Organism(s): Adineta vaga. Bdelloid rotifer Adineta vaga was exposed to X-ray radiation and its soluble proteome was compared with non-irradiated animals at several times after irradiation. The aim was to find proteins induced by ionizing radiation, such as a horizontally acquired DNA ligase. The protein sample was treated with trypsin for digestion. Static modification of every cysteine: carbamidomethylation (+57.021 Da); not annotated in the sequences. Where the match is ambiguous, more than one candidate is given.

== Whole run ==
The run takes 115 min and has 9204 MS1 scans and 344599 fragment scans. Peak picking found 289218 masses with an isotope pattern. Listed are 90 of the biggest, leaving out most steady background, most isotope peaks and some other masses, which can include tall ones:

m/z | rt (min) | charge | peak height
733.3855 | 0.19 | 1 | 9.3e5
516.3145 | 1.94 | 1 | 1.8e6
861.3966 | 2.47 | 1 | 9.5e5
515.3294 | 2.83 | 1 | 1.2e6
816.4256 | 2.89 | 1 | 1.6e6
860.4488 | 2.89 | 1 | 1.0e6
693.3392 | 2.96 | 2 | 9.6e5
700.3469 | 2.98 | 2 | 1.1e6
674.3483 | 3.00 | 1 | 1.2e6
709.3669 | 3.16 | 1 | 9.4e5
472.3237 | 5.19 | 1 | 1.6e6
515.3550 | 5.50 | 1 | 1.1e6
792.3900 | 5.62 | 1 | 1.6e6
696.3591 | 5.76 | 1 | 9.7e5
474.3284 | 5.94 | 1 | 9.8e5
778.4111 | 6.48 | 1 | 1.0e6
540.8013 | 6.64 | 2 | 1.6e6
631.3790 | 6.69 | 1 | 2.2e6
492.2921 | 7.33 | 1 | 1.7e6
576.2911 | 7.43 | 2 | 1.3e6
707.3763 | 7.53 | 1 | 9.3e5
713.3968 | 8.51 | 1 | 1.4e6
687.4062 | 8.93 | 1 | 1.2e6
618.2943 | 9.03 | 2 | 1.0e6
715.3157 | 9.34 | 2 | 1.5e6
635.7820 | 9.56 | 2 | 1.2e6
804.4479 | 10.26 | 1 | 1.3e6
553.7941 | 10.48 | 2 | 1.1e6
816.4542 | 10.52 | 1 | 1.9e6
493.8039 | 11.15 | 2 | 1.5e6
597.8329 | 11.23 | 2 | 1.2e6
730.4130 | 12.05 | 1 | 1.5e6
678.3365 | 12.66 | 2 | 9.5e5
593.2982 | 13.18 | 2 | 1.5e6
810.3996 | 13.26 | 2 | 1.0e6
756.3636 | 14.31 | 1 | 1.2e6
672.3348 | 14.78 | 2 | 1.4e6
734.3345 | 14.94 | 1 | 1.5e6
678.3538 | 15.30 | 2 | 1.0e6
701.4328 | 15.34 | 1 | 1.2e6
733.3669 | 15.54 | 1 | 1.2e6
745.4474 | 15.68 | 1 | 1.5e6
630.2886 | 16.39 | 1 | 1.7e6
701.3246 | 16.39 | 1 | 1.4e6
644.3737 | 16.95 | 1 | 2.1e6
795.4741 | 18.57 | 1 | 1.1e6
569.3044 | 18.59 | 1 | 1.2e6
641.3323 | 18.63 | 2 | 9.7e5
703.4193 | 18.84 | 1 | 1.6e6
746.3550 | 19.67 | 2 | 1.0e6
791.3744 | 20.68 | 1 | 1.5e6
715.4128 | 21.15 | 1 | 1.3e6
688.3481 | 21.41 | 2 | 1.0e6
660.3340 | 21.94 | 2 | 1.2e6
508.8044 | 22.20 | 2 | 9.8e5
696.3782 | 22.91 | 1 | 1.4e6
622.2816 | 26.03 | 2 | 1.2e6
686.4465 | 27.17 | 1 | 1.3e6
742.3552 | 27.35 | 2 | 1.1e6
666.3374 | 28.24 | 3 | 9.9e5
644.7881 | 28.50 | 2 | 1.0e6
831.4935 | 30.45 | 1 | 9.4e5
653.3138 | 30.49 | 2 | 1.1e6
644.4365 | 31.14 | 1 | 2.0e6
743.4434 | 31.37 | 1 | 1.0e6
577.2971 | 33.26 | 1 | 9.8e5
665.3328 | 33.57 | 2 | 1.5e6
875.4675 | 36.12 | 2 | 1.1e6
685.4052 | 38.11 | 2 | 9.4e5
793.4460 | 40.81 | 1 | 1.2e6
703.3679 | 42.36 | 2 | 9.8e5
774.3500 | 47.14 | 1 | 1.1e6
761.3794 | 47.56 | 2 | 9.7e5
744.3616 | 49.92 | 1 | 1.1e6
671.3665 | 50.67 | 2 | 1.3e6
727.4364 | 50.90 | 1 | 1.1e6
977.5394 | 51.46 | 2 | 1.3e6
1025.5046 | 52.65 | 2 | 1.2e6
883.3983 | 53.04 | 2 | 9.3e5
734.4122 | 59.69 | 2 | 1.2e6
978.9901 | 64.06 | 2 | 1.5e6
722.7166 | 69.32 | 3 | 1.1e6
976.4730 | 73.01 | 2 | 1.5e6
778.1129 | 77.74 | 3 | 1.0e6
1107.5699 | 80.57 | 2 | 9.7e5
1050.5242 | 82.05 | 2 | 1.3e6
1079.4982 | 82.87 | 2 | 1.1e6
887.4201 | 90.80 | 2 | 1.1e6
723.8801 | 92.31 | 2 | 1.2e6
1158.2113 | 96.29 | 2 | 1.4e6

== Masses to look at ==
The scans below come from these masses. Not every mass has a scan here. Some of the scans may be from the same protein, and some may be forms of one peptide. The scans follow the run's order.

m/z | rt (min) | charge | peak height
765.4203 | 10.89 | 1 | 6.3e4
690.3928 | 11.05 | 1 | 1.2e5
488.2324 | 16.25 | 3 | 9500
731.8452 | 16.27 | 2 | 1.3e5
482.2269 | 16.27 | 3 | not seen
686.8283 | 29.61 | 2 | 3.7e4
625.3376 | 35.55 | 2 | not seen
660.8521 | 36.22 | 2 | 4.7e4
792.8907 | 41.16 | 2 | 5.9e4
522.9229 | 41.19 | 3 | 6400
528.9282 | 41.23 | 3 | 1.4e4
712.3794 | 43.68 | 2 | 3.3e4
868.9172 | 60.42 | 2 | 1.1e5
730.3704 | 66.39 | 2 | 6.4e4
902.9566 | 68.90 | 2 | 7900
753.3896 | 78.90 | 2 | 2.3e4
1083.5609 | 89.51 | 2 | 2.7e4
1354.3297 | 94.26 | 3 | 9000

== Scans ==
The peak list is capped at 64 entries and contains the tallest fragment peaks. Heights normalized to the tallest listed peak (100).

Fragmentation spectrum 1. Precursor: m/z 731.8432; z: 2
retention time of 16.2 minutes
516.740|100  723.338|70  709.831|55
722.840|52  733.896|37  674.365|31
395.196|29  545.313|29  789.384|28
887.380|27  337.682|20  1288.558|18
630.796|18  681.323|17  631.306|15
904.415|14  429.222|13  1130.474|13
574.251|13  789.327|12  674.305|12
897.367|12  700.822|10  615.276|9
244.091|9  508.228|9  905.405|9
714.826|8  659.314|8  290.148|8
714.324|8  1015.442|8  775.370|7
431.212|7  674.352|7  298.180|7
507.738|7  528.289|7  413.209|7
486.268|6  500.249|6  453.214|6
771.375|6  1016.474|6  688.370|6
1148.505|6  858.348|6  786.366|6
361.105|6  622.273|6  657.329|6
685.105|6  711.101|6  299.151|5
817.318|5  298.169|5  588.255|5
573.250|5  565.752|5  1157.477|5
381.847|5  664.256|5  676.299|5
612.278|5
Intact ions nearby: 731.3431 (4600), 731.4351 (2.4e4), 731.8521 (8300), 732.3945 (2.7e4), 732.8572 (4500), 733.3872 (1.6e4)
Sequence: TTLDQDDEVRDR (prob. 0.99)
Explained peaks: 244.091 is int DQ, 290.148 is y2, 298.180 is b3-H2O, 395.196 is y6++, 413.209 is b4-H2O, 429.222 is y3-NH3, 431.212 is b4, 500.249 is int DEVR, 507.738 is y8-H2O++, 508.228 is y8-NH3++, 516.740 is y8++, 528.289 is y4-NH3, 545.313 is y4, 574.251 is y9++, 622.273 is y10-NH3++, 630.796 is y10++, 657.329 is y5-NH3, 674.305 is b6, 674.352 is y5, 681.323 is y11++, 722.840 is prec-H2O++, 723.338 is prec-NH3++, 771.375 is y6-H2O, 789.327 is b7, 789.384 is y6, 887.380 is y7-NH3, 904.415 is y7, 1015.442 is y8-NH3, 1130.474 is y9-NH3, 1288.558 is b11

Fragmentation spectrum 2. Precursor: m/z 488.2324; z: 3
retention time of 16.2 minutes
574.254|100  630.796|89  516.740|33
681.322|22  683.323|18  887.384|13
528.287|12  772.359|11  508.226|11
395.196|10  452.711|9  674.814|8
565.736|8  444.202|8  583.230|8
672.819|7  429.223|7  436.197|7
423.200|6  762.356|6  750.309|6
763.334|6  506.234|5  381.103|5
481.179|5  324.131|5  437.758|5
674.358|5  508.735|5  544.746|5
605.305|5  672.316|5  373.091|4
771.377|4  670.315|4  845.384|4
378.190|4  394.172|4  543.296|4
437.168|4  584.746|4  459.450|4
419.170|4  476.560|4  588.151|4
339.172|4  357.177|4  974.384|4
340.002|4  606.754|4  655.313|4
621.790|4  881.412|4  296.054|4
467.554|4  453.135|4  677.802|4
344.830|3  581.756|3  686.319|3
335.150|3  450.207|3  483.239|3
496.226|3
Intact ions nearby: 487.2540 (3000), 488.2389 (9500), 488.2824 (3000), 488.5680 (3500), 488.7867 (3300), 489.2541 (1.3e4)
Same neutral mass as scan 1, at another charge and at about the same time. The peaks in common include that scan's y5, y6++, y8++, y9++, y10++ and y11++.
Sequence: TTLDQDDEVRDR (prob. 0.99)
Explained peaks: 357.177 is int LDQ, 395.196 is y6++, 429.223 is y3-NH3, 444.202 is y7-NH3++, 452.711 is y7++, 508.226 is y8-NH3++, 516.740 is y8++, 528.287 is y4-NH3, 565.736 is y9-NH3++, 574.254 is y9++, 621.790 is y10-H2O++, 630.796 is y10++, 672.316 is y11-H2O++, 672.819 is y11-H2O++ M+1, 674.358 is y5, 681.322 is y11++, 771.377 is y6-H2O, 772.359 is y6-NH3, 887.384 is y7-NH3

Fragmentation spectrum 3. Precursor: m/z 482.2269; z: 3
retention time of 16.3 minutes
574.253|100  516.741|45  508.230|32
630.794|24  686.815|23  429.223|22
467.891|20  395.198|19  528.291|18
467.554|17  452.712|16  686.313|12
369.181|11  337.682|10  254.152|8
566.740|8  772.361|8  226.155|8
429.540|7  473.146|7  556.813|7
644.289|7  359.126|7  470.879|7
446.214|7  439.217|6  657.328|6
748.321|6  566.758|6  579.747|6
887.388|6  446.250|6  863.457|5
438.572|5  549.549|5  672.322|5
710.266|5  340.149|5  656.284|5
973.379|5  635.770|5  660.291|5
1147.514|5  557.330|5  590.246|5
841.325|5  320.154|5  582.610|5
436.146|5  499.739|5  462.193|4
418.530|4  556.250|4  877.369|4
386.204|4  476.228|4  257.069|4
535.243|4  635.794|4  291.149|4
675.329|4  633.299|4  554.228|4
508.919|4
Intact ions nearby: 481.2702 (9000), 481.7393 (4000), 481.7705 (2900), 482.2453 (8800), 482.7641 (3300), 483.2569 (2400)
Relative to scan 1, this peptide measures about 18.01 Da lighter. Shared peaks include scan 1's y6++, y8++, y9++ and y10++. Shifted by that mass, divided by the ion's charge: that scan's b6 to 656.284, y11++ to 672.322.
Sequence: TT(-18.01)LDQDDEVRDR (prob. 0.70) or T(-18.01)TLDQDDEVRDR (prob. 0.20)
The doubt is over which residue is modified.
Explained peaks, taking the likeliest candidate: 337.682 is y5++, 395.198 is y6++, 429.223 is y3-NH3, 446.250 is y3, 452.712 is y7++, 476.228 is prec-H2O+++, 508.230 is y8-NH3++, 516.741 is y8++, 528.291 is y4-NH3, 574.253 is y9++, 630.794 is y10++, 635.770 is b11++, 656.284 is b6, 657.328 is y5-NH3, 672.322 is y11++, 772.361 is y6-NH3, 887.388 is y7-NH3, 1147.514 is y9

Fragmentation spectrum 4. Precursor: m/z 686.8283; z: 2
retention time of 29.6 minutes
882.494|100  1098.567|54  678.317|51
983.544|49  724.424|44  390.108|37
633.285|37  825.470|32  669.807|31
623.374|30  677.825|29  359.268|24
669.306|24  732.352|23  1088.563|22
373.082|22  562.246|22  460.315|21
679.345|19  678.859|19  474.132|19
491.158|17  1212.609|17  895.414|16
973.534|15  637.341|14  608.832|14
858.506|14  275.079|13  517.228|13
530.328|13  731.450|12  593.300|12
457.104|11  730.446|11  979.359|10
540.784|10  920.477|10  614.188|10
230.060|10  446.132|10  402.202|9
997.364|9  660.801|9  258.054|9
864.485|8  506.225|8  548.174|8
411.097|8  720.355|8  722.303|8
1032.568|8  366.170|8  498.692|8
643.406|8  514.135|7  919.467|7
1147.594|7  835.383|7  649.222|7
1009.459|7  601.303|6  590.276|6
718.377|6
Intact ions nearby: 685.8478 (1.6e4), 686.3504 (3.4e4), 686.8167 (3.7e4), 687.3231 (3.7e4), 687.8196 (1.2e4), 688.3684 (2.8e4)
Sequence: CNDTGTTYTLVK (prob. 0.99)
Explained peaks: 258.054 is b2-NH3, 275.079 is b2, 359.268 is y3, 373.082 is b3-NH3, 390.108 is b3, 460.315 is y4, 474.132 is b4-NH3, 491.158 is b4, 540.784 is y10-H2O++, 548.174 is b5, 623.374 is y5, 649.222 is b6, 677.825 is prec-H2O++, 678.317 is prec-NH3++, 724.424 is y6, 825.470 is y7, 864.485 is y8-H2O, 882.494 is y8, 983.544 is y9, 997.364 is b9-NH3, 1098.567 is y10, 1212.609 is y11

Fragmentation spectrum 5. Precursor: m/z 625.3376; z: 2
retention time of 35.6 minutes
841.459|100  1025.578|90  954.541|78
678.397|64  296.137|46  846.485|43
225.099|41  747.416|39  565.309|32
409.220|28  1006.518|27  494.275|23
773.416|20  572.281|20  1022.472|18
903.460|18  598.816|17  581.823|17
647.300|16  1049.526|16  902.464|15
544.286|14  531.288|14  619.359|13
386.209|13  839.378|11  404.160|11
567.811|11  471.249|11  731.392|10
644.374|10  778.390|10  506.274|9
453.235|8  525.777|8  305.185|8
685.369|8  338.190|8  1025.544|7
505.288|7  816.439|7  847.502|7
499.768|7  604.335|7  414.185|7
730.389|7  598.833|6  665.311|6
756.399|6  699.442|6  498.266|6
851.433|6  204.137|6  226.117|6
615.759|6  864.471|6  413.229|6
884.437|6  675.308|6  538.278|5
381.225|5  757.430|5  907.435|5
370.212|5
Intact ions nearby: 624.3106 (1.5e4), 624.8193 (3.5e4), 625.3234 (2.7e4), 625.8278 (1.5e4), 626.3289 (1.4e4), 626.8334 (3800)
Sequence: SHALYLAGVYR (prob. 0.99)
Explained peaks: 225.099 is b2, 296.137 is b3, 381.225 is a4, 409.220 is b4, 494.275 is y4, 538.278 is b10++, 544.286 is a5, 565.309 is y5, 572.281 is b5, 581.823 is y10++, 678.397 is y6, 685.369 is b6, 756.399 is b7, 841.459 is y7, 954.541 is y8, 1025.578 is y9

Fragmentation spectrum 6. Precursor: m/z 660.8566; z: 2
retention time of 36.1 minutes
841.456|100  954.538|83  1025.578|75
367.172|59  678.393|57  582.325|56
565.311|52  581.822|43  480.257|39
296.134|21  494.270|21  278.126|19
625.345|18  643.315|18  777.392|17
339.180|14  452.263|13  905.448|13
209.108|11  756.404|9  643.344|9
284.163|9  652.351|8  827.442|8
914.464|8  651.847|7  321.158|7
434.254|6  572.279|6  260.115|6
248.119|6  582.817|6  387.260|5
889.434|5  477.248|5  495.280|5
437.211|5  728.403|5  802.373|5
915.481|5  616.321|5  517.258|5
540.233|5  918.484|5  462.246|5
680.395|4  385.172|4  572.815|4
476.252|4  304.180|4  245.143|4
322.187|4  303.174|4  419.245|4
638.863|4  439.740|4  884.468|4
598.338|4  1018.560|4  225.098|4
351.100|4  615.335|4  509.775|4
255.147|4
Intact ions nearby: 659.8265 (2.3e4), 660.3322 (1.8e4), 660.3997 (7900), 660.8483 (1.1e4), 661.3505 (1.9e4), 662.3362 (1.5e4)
Relative to scan 5, this peptide measures about 71.04 Da heavier. Shared peaks include that scan's y4, y5, y6, y7, y8, y9 and y10++. Shifted by that mass: that scan's b2 to 296.134 (b3 here), b3 to 367.172 (b4 here), b4 to 480.257 (b5 here), b5 to 643.315 (b6 here), b6 to 756.404 (b7 here).
Sequence: ASHALYLAGVYR (prob. 0.99)
Explained peaks: 225.098 is int SH, 278.126 is b3-H2O, 296.134 is b3, 321.158 is y2-NH3, 322.187 is int HAL, 339.180 is a4, 367.172 is b4, 452.263 is a5, 462.246 is b5-H2O, 477.248 is y4-NH3, 480.257 is b5, 494.270 is y4, 565.311 is y5, 581.822 is y10++, 582.325 is y10++ M+1, 625.345 is y11++, 643.315 is b6, 651.847 is prec-H2O++, 652.351 is prec-NH3++, 678.393 is y6, 756.404 is b7, 827.442 is b8, 841.456 is y7, 884.468 is b9, 954.538 is y8, 1025.578 is y9

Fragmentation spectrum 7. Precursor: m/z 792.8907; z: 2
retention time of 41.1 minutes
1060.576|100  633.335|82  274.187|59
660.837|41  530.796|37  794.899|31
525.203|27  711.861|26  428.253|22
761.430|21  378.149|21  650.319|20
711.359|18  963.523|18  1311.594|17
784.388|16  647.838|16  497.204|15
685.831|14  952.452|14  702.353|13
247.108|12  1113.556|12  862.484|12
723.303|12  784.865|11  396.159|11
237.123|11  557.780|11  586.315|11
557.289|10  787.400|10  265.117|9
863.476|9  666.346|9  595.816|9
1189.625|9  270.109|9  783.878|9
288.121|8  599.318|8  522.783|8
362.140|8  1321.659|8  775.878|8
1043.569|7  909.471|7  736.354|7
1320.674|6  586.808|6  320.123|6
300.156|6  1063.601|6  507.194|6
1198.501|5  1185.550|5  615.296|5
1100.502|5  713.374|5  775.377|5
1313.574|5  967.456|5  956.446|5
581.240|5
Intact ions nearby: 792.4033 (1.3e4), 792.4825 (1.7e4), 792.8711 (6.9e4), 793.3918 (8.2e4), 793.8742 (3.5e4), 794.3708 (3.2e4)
Sequence: YTMEPTTKPFDVR (prob. 0.99)
Explained peaks: 237.123 is a2, 247.108 is b2-H2O, 265.117 is b2, 274.187 is y2, 300.156 is int PTT, 362.140 is int TME, 378.149 is b3-H2O, 396.159 is b3, 428.253 is int PTTK, 497.204 is a4, 507.194 is b4-H2O, 525.203 is b4, 530.796 is y9++, 586.315 is y10-H2O++, 586.808 is y10-NH3++, 633.335 is y5, 660.837 is y11++, 702.353 is y12-H2O++, 711.359 is y12++, 711.861 is y12++ M+1, 723.303 is b6, 761.430 is y6, 783.878 is prec-H2O++, 784.388 is prec-NH3++, 862.484 is y7, 952.452 is b8, 963.523 is y8, 1043.569 is y9-NH3, 1060.576 is y9, 1189.625 is y10, 1311.594 is b11, 1320.674 is y11

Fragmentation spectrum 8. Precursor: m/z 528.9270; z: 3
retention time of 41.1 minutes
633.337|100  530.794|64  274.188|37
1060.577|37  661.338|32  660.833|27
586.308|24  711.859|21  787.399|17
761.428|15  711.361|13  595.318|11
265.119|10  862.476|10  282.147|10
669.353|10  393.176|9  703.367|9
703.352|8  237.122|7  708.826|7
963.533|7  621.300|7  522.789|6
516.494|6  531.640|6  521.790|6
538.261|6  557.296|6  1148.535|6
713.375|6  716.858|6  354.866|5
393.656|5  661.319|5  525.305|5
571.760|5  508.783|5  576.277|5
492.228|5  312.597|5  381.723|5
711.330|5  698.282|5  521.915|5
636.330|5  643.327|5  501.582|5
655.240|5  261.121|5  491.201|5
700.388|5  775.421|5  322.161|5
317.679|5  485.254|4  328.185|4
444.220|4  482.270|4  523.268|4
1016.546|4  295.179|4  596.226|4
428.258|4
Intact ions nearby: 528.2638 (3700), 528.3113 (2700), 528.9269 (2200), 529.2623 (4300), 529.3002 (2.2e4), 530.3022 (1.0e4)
Same neutral mass as scan 7, at another charge and at about the same time. The peaks in common include that scan's y5, y6, y7, y8, y9, y9++, y11++ and y12++.
Sequence: YTMEPTTKPFDVR (prob. 0.99)
Explained peaks: 237.122 is a2, 265.119 is b2, 274.188 is y2, 482.270 is y8++, 521.790 is y9-H2O++, 525.305 is int PTTKP, 530.794 is y9++, 586.308 is y10-H2O++, 595.318 is y10++, 633.337 is y5, 660.833 is y11++, 661.338 is y11++ M+1, 711.361 is y12++, 711.859 is y12++ M+1, 761.428 is y6, 862.476 is y7, 963.533 is y8, 1060.577 is y9

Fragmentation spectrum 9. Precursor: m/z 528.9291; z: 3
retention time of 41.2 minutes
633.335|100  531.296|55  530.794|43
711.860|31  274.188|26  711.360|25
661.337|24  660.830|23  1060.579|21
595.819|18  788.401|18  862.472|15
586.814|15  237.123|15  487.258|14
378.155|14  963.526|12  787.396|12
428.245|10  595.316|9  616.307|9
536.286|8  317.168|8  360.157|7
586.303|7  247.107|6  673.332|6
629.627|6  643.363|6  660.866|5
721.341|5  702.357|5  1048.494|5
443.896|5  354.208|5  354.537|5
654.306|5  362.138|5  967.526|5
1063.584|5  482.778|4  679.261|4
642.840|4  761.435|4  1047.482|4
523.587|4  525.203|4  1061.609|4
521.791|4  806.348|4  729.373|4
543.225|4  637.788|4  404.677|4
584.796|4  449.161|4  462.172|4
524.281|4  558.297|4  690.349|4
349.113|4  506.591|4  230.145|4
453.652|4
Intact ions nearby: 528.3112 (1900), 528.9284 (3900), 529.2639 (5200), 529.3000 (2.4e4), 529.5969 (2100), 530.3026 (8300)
Same neutral mass as scan 7, at another charge and at about the same time. The peaks in common include that scan's y5, y6, y7, y8, y9, y9++, y11++ and y12++.
Sequence: YTMEPTTKPFDVR (prob. 0.99)
Explained peaks: 237.123 is a2, 247.107 is b2-H2O, 274.188 is y2, 317.168 is y5++, 360.157 is int PFD, 362.138 is int TME, 521.791 is y9-H2O++, 525.203 is b4, 530.794 is y9++, 531.296 is y9++ M+1, 536.286 is y4, 586.303 is y10-H2O++, 595.316 is y10++, 616.307 is y5-NH3, 633.335 is y5, 660.830 is y11++, 661.337 is y11++ M+1, 702.357 is y12-H2O++, 711.360 is y12++, 711.860 is y12++ M+1, 761.435 is y6, 806.348 is b7-H2O, 862.472 is y7, 963.526 is y8, 1060.579 is y9

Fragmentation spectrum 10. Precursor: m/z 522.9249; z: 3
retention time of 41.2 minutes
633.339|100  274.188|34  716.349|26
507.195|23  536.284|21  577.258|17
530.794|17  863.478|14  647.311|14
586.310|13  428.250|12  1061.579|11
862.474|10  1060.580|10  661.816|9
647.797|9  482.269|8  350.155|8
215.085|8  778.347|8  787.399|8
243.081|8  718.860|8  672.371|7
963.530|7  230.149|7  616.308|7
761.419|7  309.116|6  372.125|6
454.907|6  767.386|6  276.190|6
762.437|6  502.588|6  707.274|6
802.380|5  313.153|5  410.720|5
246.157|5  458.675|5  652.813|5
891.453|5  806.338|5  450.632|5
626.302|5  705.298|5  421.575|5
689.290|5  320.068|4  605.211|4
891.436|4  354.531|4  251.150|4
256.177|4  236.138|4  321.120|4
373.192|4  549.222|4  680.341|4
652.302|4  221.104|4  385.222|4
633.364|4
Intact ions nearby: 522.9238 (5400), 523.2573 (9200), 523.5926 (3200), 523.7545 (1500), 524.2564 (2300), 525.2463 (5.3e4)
Against scan 8, the neutral mass is about 18.01 Da lighter. Recurring here: that scan's y2, y5, y7, y8, y8++, y9 and y9++. Shifted by that mass, divided by the ion's charge: scan 8's y10++ to 586.310.
Sequence: YTME(-18.01)PTTKPFDVR (prob. 0.80) or YT(-18.01)MEPTTKPFDVR (prob. 0.05)
The doubt is over which residue is modified.
Explained peaks, taking the likeliest candidate: 215.085 is int ME(-18.01)-CO, 230.149 is int TK, 243.081 is int ME(-18.01), 256.177 is y2-H2O, 274.188 is y2, 428.250 is int PTTK, 482.269 is y8++, 507.195 is b4, 530.794 is y9++, 536.284 is y4, 586.310 is y10++, 616.308 is y5-NH3, 633.339 is y5, 672.371 is int PTTKPF, 705.298 is b6, 778.347 is a7, 806.338 is b7, 862.474 is y7, 963.530 is y8, 1060.580 is y9, 1061.579 is y9 M+1

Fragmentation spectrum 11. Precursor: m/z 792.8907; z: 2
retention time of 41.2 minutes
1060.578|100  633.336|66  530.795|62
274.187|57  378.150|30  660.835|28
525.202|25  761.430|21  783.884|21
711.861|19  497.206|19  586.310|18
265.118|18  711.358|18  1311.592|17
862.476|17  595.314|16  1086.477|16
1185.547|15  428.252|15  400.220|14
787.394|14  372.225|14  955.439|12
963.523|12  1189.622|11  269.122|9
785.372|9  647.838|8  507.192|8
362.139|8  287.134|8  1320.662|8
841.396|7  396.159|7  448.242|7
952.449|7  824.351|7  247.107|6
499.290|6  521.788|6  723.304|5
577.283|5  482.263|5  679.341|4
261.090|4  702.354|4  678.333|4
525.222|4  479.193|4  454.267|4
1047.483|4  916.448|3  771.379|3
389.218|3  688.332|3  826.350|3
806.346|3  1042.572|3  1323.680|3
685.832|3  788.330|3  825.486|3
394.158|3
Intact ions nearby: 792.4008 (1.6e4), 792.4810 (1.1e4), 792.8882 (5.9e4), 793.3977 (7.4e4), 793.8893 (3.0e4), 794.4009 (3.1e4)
The same precursor as scan 7 and at about the same time. The peaks in common include that scan's y7, y8, y9, y9++, y10, y11, y11++ and y12++.
Sequence: YTMEPTTKPFDVR (prob. 0.99)
Explained peaks: 247.107 is b2-H2O, 261.090 is int ME, 265.118 is b2, 274.187 is y2, 362.139 is int TME, 378.150 is b3-H2O, 389.218 is y3, 396.159 is b3, 428.252 is int PTTK, 482.263 is y8++, 497.206 is a4, 507.192 is b4-H2O, 521.788 is y9-H2O++, 525.202 is b4, 530.795 is y9++, 586.310 is y10-H2O++, 595.314 is y10++, 633.336 is y5, 660.835 is y11++, 702.354 is y12-H2O++, 711.358 is y12++, 711.861 is y12++ M+1, 723.304 is b6, 761.430 is y6, 783.884 is prec-H2O++, 806.346 is b7-H2O, 824.351 is b7, 862.476 is y7, 952.449 is b8, 963.523 is y8, 1042.572 is y9-H2O, 1060.578 is y9, 1189.622 is y10, 1311.592 is b11, 1320.662 is y11

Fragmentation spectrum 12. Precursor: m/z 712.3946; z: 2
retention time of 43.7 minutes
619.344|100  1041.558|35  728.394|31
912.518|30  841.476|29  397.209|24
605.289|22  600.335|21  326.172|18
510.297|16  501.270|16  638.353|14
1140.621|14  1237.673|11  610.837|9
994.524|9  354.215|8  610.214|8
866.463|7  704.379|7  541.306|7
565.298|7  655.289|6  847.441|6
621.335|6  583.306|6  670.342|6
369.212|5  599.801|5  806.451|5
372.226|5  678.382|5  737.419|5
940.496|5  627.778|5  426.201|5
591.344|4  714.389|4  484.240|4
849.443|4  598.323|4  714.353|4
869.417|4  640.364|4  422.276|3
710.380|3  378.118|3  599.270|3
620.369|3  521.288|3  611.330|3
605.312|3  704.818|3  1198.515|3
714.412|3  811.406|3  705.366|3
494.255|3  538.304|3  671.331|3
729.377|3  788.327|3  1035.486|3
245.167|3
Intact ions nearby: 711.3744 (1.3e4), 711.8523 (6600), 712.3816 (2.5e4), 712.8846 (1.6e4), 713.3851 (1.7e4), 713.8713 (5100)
Sequence: unidentified

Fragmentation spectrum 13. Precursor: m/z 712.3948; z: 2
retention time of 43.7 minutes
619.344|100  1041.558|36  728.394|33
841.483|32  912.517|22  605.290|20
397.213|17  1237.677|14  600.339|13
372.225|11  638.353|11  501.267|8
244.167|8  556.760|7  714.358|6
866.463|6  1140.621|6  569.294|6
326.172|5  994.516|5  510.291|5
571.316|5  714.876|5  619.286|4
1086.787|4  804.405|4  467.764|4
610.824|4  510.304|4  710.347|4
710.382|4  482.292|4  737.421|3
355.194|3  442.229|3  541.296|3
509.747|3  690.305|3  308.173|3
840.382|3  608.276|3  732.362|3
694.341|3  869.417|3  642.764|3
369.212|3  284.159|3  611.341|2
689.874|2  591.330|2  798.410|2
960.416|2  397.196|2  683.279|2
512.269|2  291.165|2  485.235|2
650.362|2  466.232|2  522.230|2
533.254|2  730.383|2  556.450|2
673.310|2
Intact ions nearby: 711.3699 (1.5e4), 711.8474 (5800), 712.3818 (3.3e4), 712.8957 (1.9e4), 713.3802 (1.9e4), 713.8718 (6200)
Sequence: none found

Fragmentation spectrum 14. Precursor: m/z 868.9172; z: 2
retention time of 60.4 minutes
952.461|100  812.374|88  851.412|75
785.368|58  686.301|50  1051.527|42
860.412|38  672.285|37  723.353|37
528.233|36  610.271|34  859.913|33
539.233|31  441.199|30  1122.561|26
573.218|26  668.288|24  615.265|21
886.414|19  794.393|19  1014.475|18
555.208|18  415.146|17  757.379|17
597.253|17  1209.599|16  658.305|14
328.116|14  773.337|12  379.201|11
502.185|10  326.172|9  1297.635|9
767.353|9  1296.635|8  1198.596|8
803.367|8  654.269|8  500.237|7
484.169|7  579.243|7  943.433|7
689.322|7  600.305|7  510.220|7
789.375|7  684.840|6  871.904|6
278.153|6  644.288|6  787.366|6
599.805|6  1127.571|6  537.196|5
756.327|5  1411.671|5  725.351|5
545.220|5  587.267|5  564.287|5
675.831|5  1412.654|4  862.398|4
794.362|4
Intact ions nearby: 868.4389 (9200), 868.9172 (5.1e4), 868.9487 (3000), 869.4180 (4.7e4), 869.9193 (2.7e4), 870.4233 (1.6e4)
Sequence: LPDDSSAVTGALACTMK (prob. 0.99)
Explained peaks: 278.153 is y2, 326.172 is b3, 328.116 is int PDD, 379.201 is y3, 415.146 is int PDDS, 441.199 is b4, 500.237 is a5, 510.220 is b5-H2O, 528.233 is b5, 539.233 is y4, 573.218 is int PDDSSA, 587.267 is a6, 597.253 is b6-H2O, 610.271 is y5, 615.265 is b6, 658.305 is a7, 668.288 is b7-H2O, 686.301 is b7, 723.353 is y6, 757.379 is a8, 767.353 is b8-H2O, 785.368 is b8, 794.393 is y7, 803.367 is y16-H2O++, 812.374 is y16++, 851.412 is y8, 859.913 is prec-H2O++, 860.412 is prec-NH3++, 886.414 is b9, 943.433 is b10, 952.461 is y9, 1014.475 is b11, 1051.527 is y10, 1122.561 is y11, 1127.571 is b12, 1198.596 is b13, 1209.599 is y12, 1296.635 is y13, 1297.635 is y13 M+1, 1411.671 is y14

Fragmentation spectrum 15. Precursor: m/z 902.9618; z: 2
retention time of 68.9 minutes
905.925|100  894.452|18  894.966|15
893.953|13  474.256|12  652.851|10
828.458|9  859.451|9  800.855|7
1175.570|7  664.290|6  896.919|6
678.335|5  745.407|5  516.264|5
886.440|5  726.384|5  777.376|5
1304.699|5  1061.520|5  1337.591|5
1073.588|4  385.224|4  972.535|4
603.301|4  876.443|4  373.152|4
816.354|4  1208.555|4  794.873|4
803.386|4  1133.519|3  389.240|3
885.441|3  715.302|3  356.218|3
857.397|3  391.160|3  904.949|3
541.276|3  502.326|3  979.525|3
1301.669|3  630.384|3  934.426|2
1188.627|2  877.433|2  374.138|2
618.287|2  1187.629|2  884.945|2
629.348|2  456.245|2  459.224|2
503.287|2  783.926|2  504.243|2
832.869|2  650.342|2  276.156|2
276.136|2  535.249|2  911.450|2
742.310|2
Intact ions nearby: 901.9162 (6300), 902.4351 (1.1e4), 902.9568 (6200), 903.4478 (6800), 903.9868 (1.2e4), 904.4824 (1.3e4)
Sequence: QFDINNTLNDQLLEK (prob. 0.99)
Explained peaks: 276.136 is b2, 276.156 is y2, 356.218 is int LLE, 373.152 is b3-H2O, 374.138 is b3-NH3, 389.240 is y3, 391.160 is b3, 502.326 is y4, 504.243 is b4, 618.287 is b5, 630.384 is y5, 715.302 is b6-NH3, 745.407 is y6, 816.354 is b7-NH3, 859.451 is y7, 893.953 is prec-H2O++, 894.452 is prec-NH3++, 972.535 is y8, 1073.588 is y9, 1187.629 is y10, 1188.627 is y10 M+1, 1301.669 is y11

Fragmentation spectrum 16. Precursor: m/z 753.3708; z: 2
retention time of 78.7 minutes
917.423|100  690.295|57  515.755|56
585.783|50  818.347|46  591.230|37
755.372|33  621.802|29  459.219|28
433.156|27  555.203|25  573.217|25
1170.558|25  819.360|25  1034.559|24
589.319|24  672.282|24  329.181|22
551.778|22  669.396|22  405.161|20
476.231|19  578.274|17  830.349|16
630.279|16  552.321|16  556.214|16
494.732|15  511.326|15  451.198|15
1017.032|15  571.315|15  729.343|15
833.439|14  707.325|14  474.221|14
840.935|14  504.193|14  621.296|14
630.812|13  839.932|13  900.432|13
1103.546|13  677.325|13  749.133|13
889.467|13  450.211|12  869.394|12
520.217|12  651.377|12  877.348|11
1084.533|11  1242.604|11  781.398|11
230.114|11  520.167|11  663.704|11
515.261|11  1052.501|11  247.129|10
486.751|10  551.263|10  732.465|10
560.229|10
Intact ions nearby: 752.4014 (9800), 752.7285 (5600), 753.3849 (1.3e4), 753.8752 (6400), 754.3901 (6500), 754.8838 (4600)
Sequence: STDESAVQVIASAVE (prob. 0.99)
Explained peaks: 230.114 is int ASA, 247.129 is y2, 329.181 is int ASAV, 405.161 is a4, 433.156 is b4, 476.231 is y5, 571.315 is y6-H2O, 573.217 is b6-H2O, 589.319 is y6, 591.230 is b6, 672.282 is b7-H2O, 690.295 is b7, 818.347 is b8, 917.423 is b9, 1170.558 is b12-H2O

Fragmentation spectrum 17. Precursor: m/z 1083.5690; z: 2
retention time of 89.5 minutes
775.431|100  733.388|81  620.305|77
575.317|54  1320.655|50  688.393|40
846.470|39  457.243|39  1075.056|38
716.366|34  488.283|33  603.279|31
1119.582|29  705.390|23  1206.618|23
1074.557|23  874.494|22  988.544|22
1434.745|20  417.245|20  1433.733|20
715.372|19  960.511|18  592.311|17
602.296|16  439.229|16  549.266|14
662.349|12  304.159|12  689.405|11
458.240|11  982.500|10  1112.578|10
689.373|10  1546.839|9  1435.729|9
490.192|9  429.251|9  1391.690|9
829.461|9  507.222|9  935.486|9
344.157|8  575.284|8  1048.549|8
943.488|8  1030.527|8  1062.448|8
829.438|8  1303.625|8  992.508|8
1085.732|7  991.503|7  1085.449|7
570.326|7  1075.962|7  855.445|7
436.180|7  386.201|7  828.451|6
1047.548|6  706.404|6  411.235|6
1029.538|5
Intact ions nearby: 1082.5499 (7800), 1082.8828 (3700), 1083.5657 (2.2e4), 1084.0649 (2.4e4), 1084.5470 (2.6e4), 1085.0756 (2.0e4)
Sequence: ALNSAYILNSMNVSLSALER (prob. 0.99)
Explained peaks: 304.159 is y2, 386.201 is b4, 417.245 is y3, 436.180 is int NSAY, 439.229 is b5-H2O, 457.243 is b5, 488.283 is y4, 575.317 is y5, 592.311 is a6, 602.296 is b6-H2O, 603.279 is b6-NH3, 620.305 is b6, 688.393 is y6, 705.390 is a7, 715.372 is b7-H2O, 716.366 is b7-NH3, 733.388 is b7, 775.431 is y7, 828.451 is b8-H2O, 829.438 is b8-NH3, 846.470 is b8, 855.445 is y15++, 874.494 is y8, 943.488 is b9-NH3, 960.511 is b9, 982.500 is y18-H2O++, 988.544 is y9, 991.503 is y18++, 1029.538 is b10-H2O, 1030.527 is b10-NH3, 1047.548 is b10, 1048.549 is b10 M+1, 1074.557 is prec-H2O++, 1075.056 is prec-NH3++, 1119.582 is y10, 1206.618 is y11, 1303.625 is y12-NH3, 1320.655 is y12, 1391.690 is b13, 1433.733 is y13, 1434.745 is y13 M+1, 1546.839 is y14

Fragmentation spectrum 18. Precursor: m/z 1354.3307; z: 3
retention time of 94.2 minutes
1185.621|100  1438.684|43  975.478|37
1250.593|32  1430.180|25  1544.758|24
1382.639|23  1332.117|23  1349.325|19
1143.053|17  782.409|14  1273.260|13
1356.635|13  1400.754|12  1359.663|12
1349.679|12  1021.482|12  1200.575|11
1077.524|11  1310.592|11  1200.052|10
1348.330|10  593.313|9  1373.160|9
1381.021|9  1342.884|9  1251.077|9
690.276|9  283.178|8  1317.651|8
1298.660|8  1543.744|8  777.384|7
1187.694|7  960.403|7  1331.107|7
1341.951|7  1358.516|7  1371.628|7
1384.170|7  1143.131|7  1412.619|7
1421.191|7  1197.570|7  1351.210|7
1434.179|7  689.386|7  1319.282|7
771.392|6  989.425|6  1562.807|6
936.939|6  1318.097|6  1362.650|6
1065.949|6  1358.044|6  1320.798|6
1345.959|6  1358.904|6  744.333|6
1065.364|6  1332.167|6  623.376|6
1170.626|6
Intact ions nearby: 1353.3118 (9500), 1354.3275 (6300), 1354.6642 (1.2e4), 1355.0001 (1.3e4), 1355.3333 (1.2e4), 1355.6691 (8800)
Sequence: VLKPNWSASWEEIGAENELEDTYTLPIPTLEECVK (prob. 0.60)
Explained peaks: 593.313 is y10++, 777.384 is y6, 975.478 is y8, 1077.524 is b19++, 1185.621 is y10, 1298.660 is b11, 1317.651 is y23++, 1348.330 is prec-H2O+++, 1373.160 is b24-H2O++, 1430.180 is b25-NH3++, 1438.684 is b25++, 1543.744 is b27++, 1562.807 is y13

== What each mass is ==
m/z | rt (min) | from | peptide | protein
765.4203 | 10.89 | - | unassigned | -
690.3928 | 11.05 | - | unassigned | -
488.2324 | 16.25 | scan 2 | TTLDQDDEVRDR | Coatomer subunit gamma (A0A814HAJ5)
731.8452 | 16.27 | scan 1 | TTLDQDDEVRDR | Coatomer subunit gamma (A0A814HAJ5)
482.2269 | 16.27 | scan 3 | TT(-18.01)LDQDDEVRDR (site uncertain) | Coatomer subunit gamma (A0A814HAJ5)
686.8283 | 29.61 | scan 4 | CNDTGTTYTLVK | Coatomer subunit gamma (A0A814HAJ5)
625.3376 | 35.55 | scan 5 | SHALYLAGVYR | Coatomer subunit gamma (A0A814HAJ5)
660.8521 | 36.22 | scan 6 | ASHALYLAGVYR | Coatomer subunit gamma (A0A814HAJ5)
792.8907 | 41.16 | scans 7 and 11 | YTMEPTTKPFDVR | Coatomer subunit gamma (A0A814HAJ5)
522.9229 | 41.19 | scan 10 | YTME(-18.01)PTTKPFDVR (site uncertain) | Coatomer subunit gamma (A0A814HAJ5)
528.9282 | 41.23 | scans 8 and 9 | YTMEPTTKPFDVR | Coatomer subunit gamma (A0A814HAJ5)
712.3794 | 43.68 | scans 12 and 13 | unassigned | -
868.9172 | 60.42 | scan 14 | LPDDSSAVTGALACTMK | Coatomer subunit gamma (A0A814HAJ5)
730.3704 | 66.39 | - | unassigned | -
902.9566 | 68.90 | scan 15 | QFDINNTLNDQLLEK | Coatomer subunit gamma (A0A814HAJ5)
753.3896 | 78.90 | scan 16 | STDESAVQVIASAVE | Coatomer subunit gamma (A0A814HAJ5)
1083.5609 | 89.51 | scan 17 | ALNSAYILNSMNVSLSALER | Coatomer subunit gamma (A0A814HAJ5)
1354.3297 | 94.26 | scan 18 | VLKPNWSASWEEIGAENELEDTYTLPIPTLEECVK (uncertain) | Coatomer subunit gamma (A0A814HAJ5), if the peptide is right

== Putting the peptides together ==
- Scans 1, 2, 3, 4, 5, 6, 7, 8, 9, 10, 11, 14, 15, 16 and 17: 9 peptides of Coatomer subunit gamma (EDS130_LOCUS15192, A0A814HAJ5, Adineta ricciae). These scans cover residues 522-533, 547-566, 571-583, 668-682, 707-735, 830-841 and 874-888 of its 888 residues. Scan 18 may belong here too.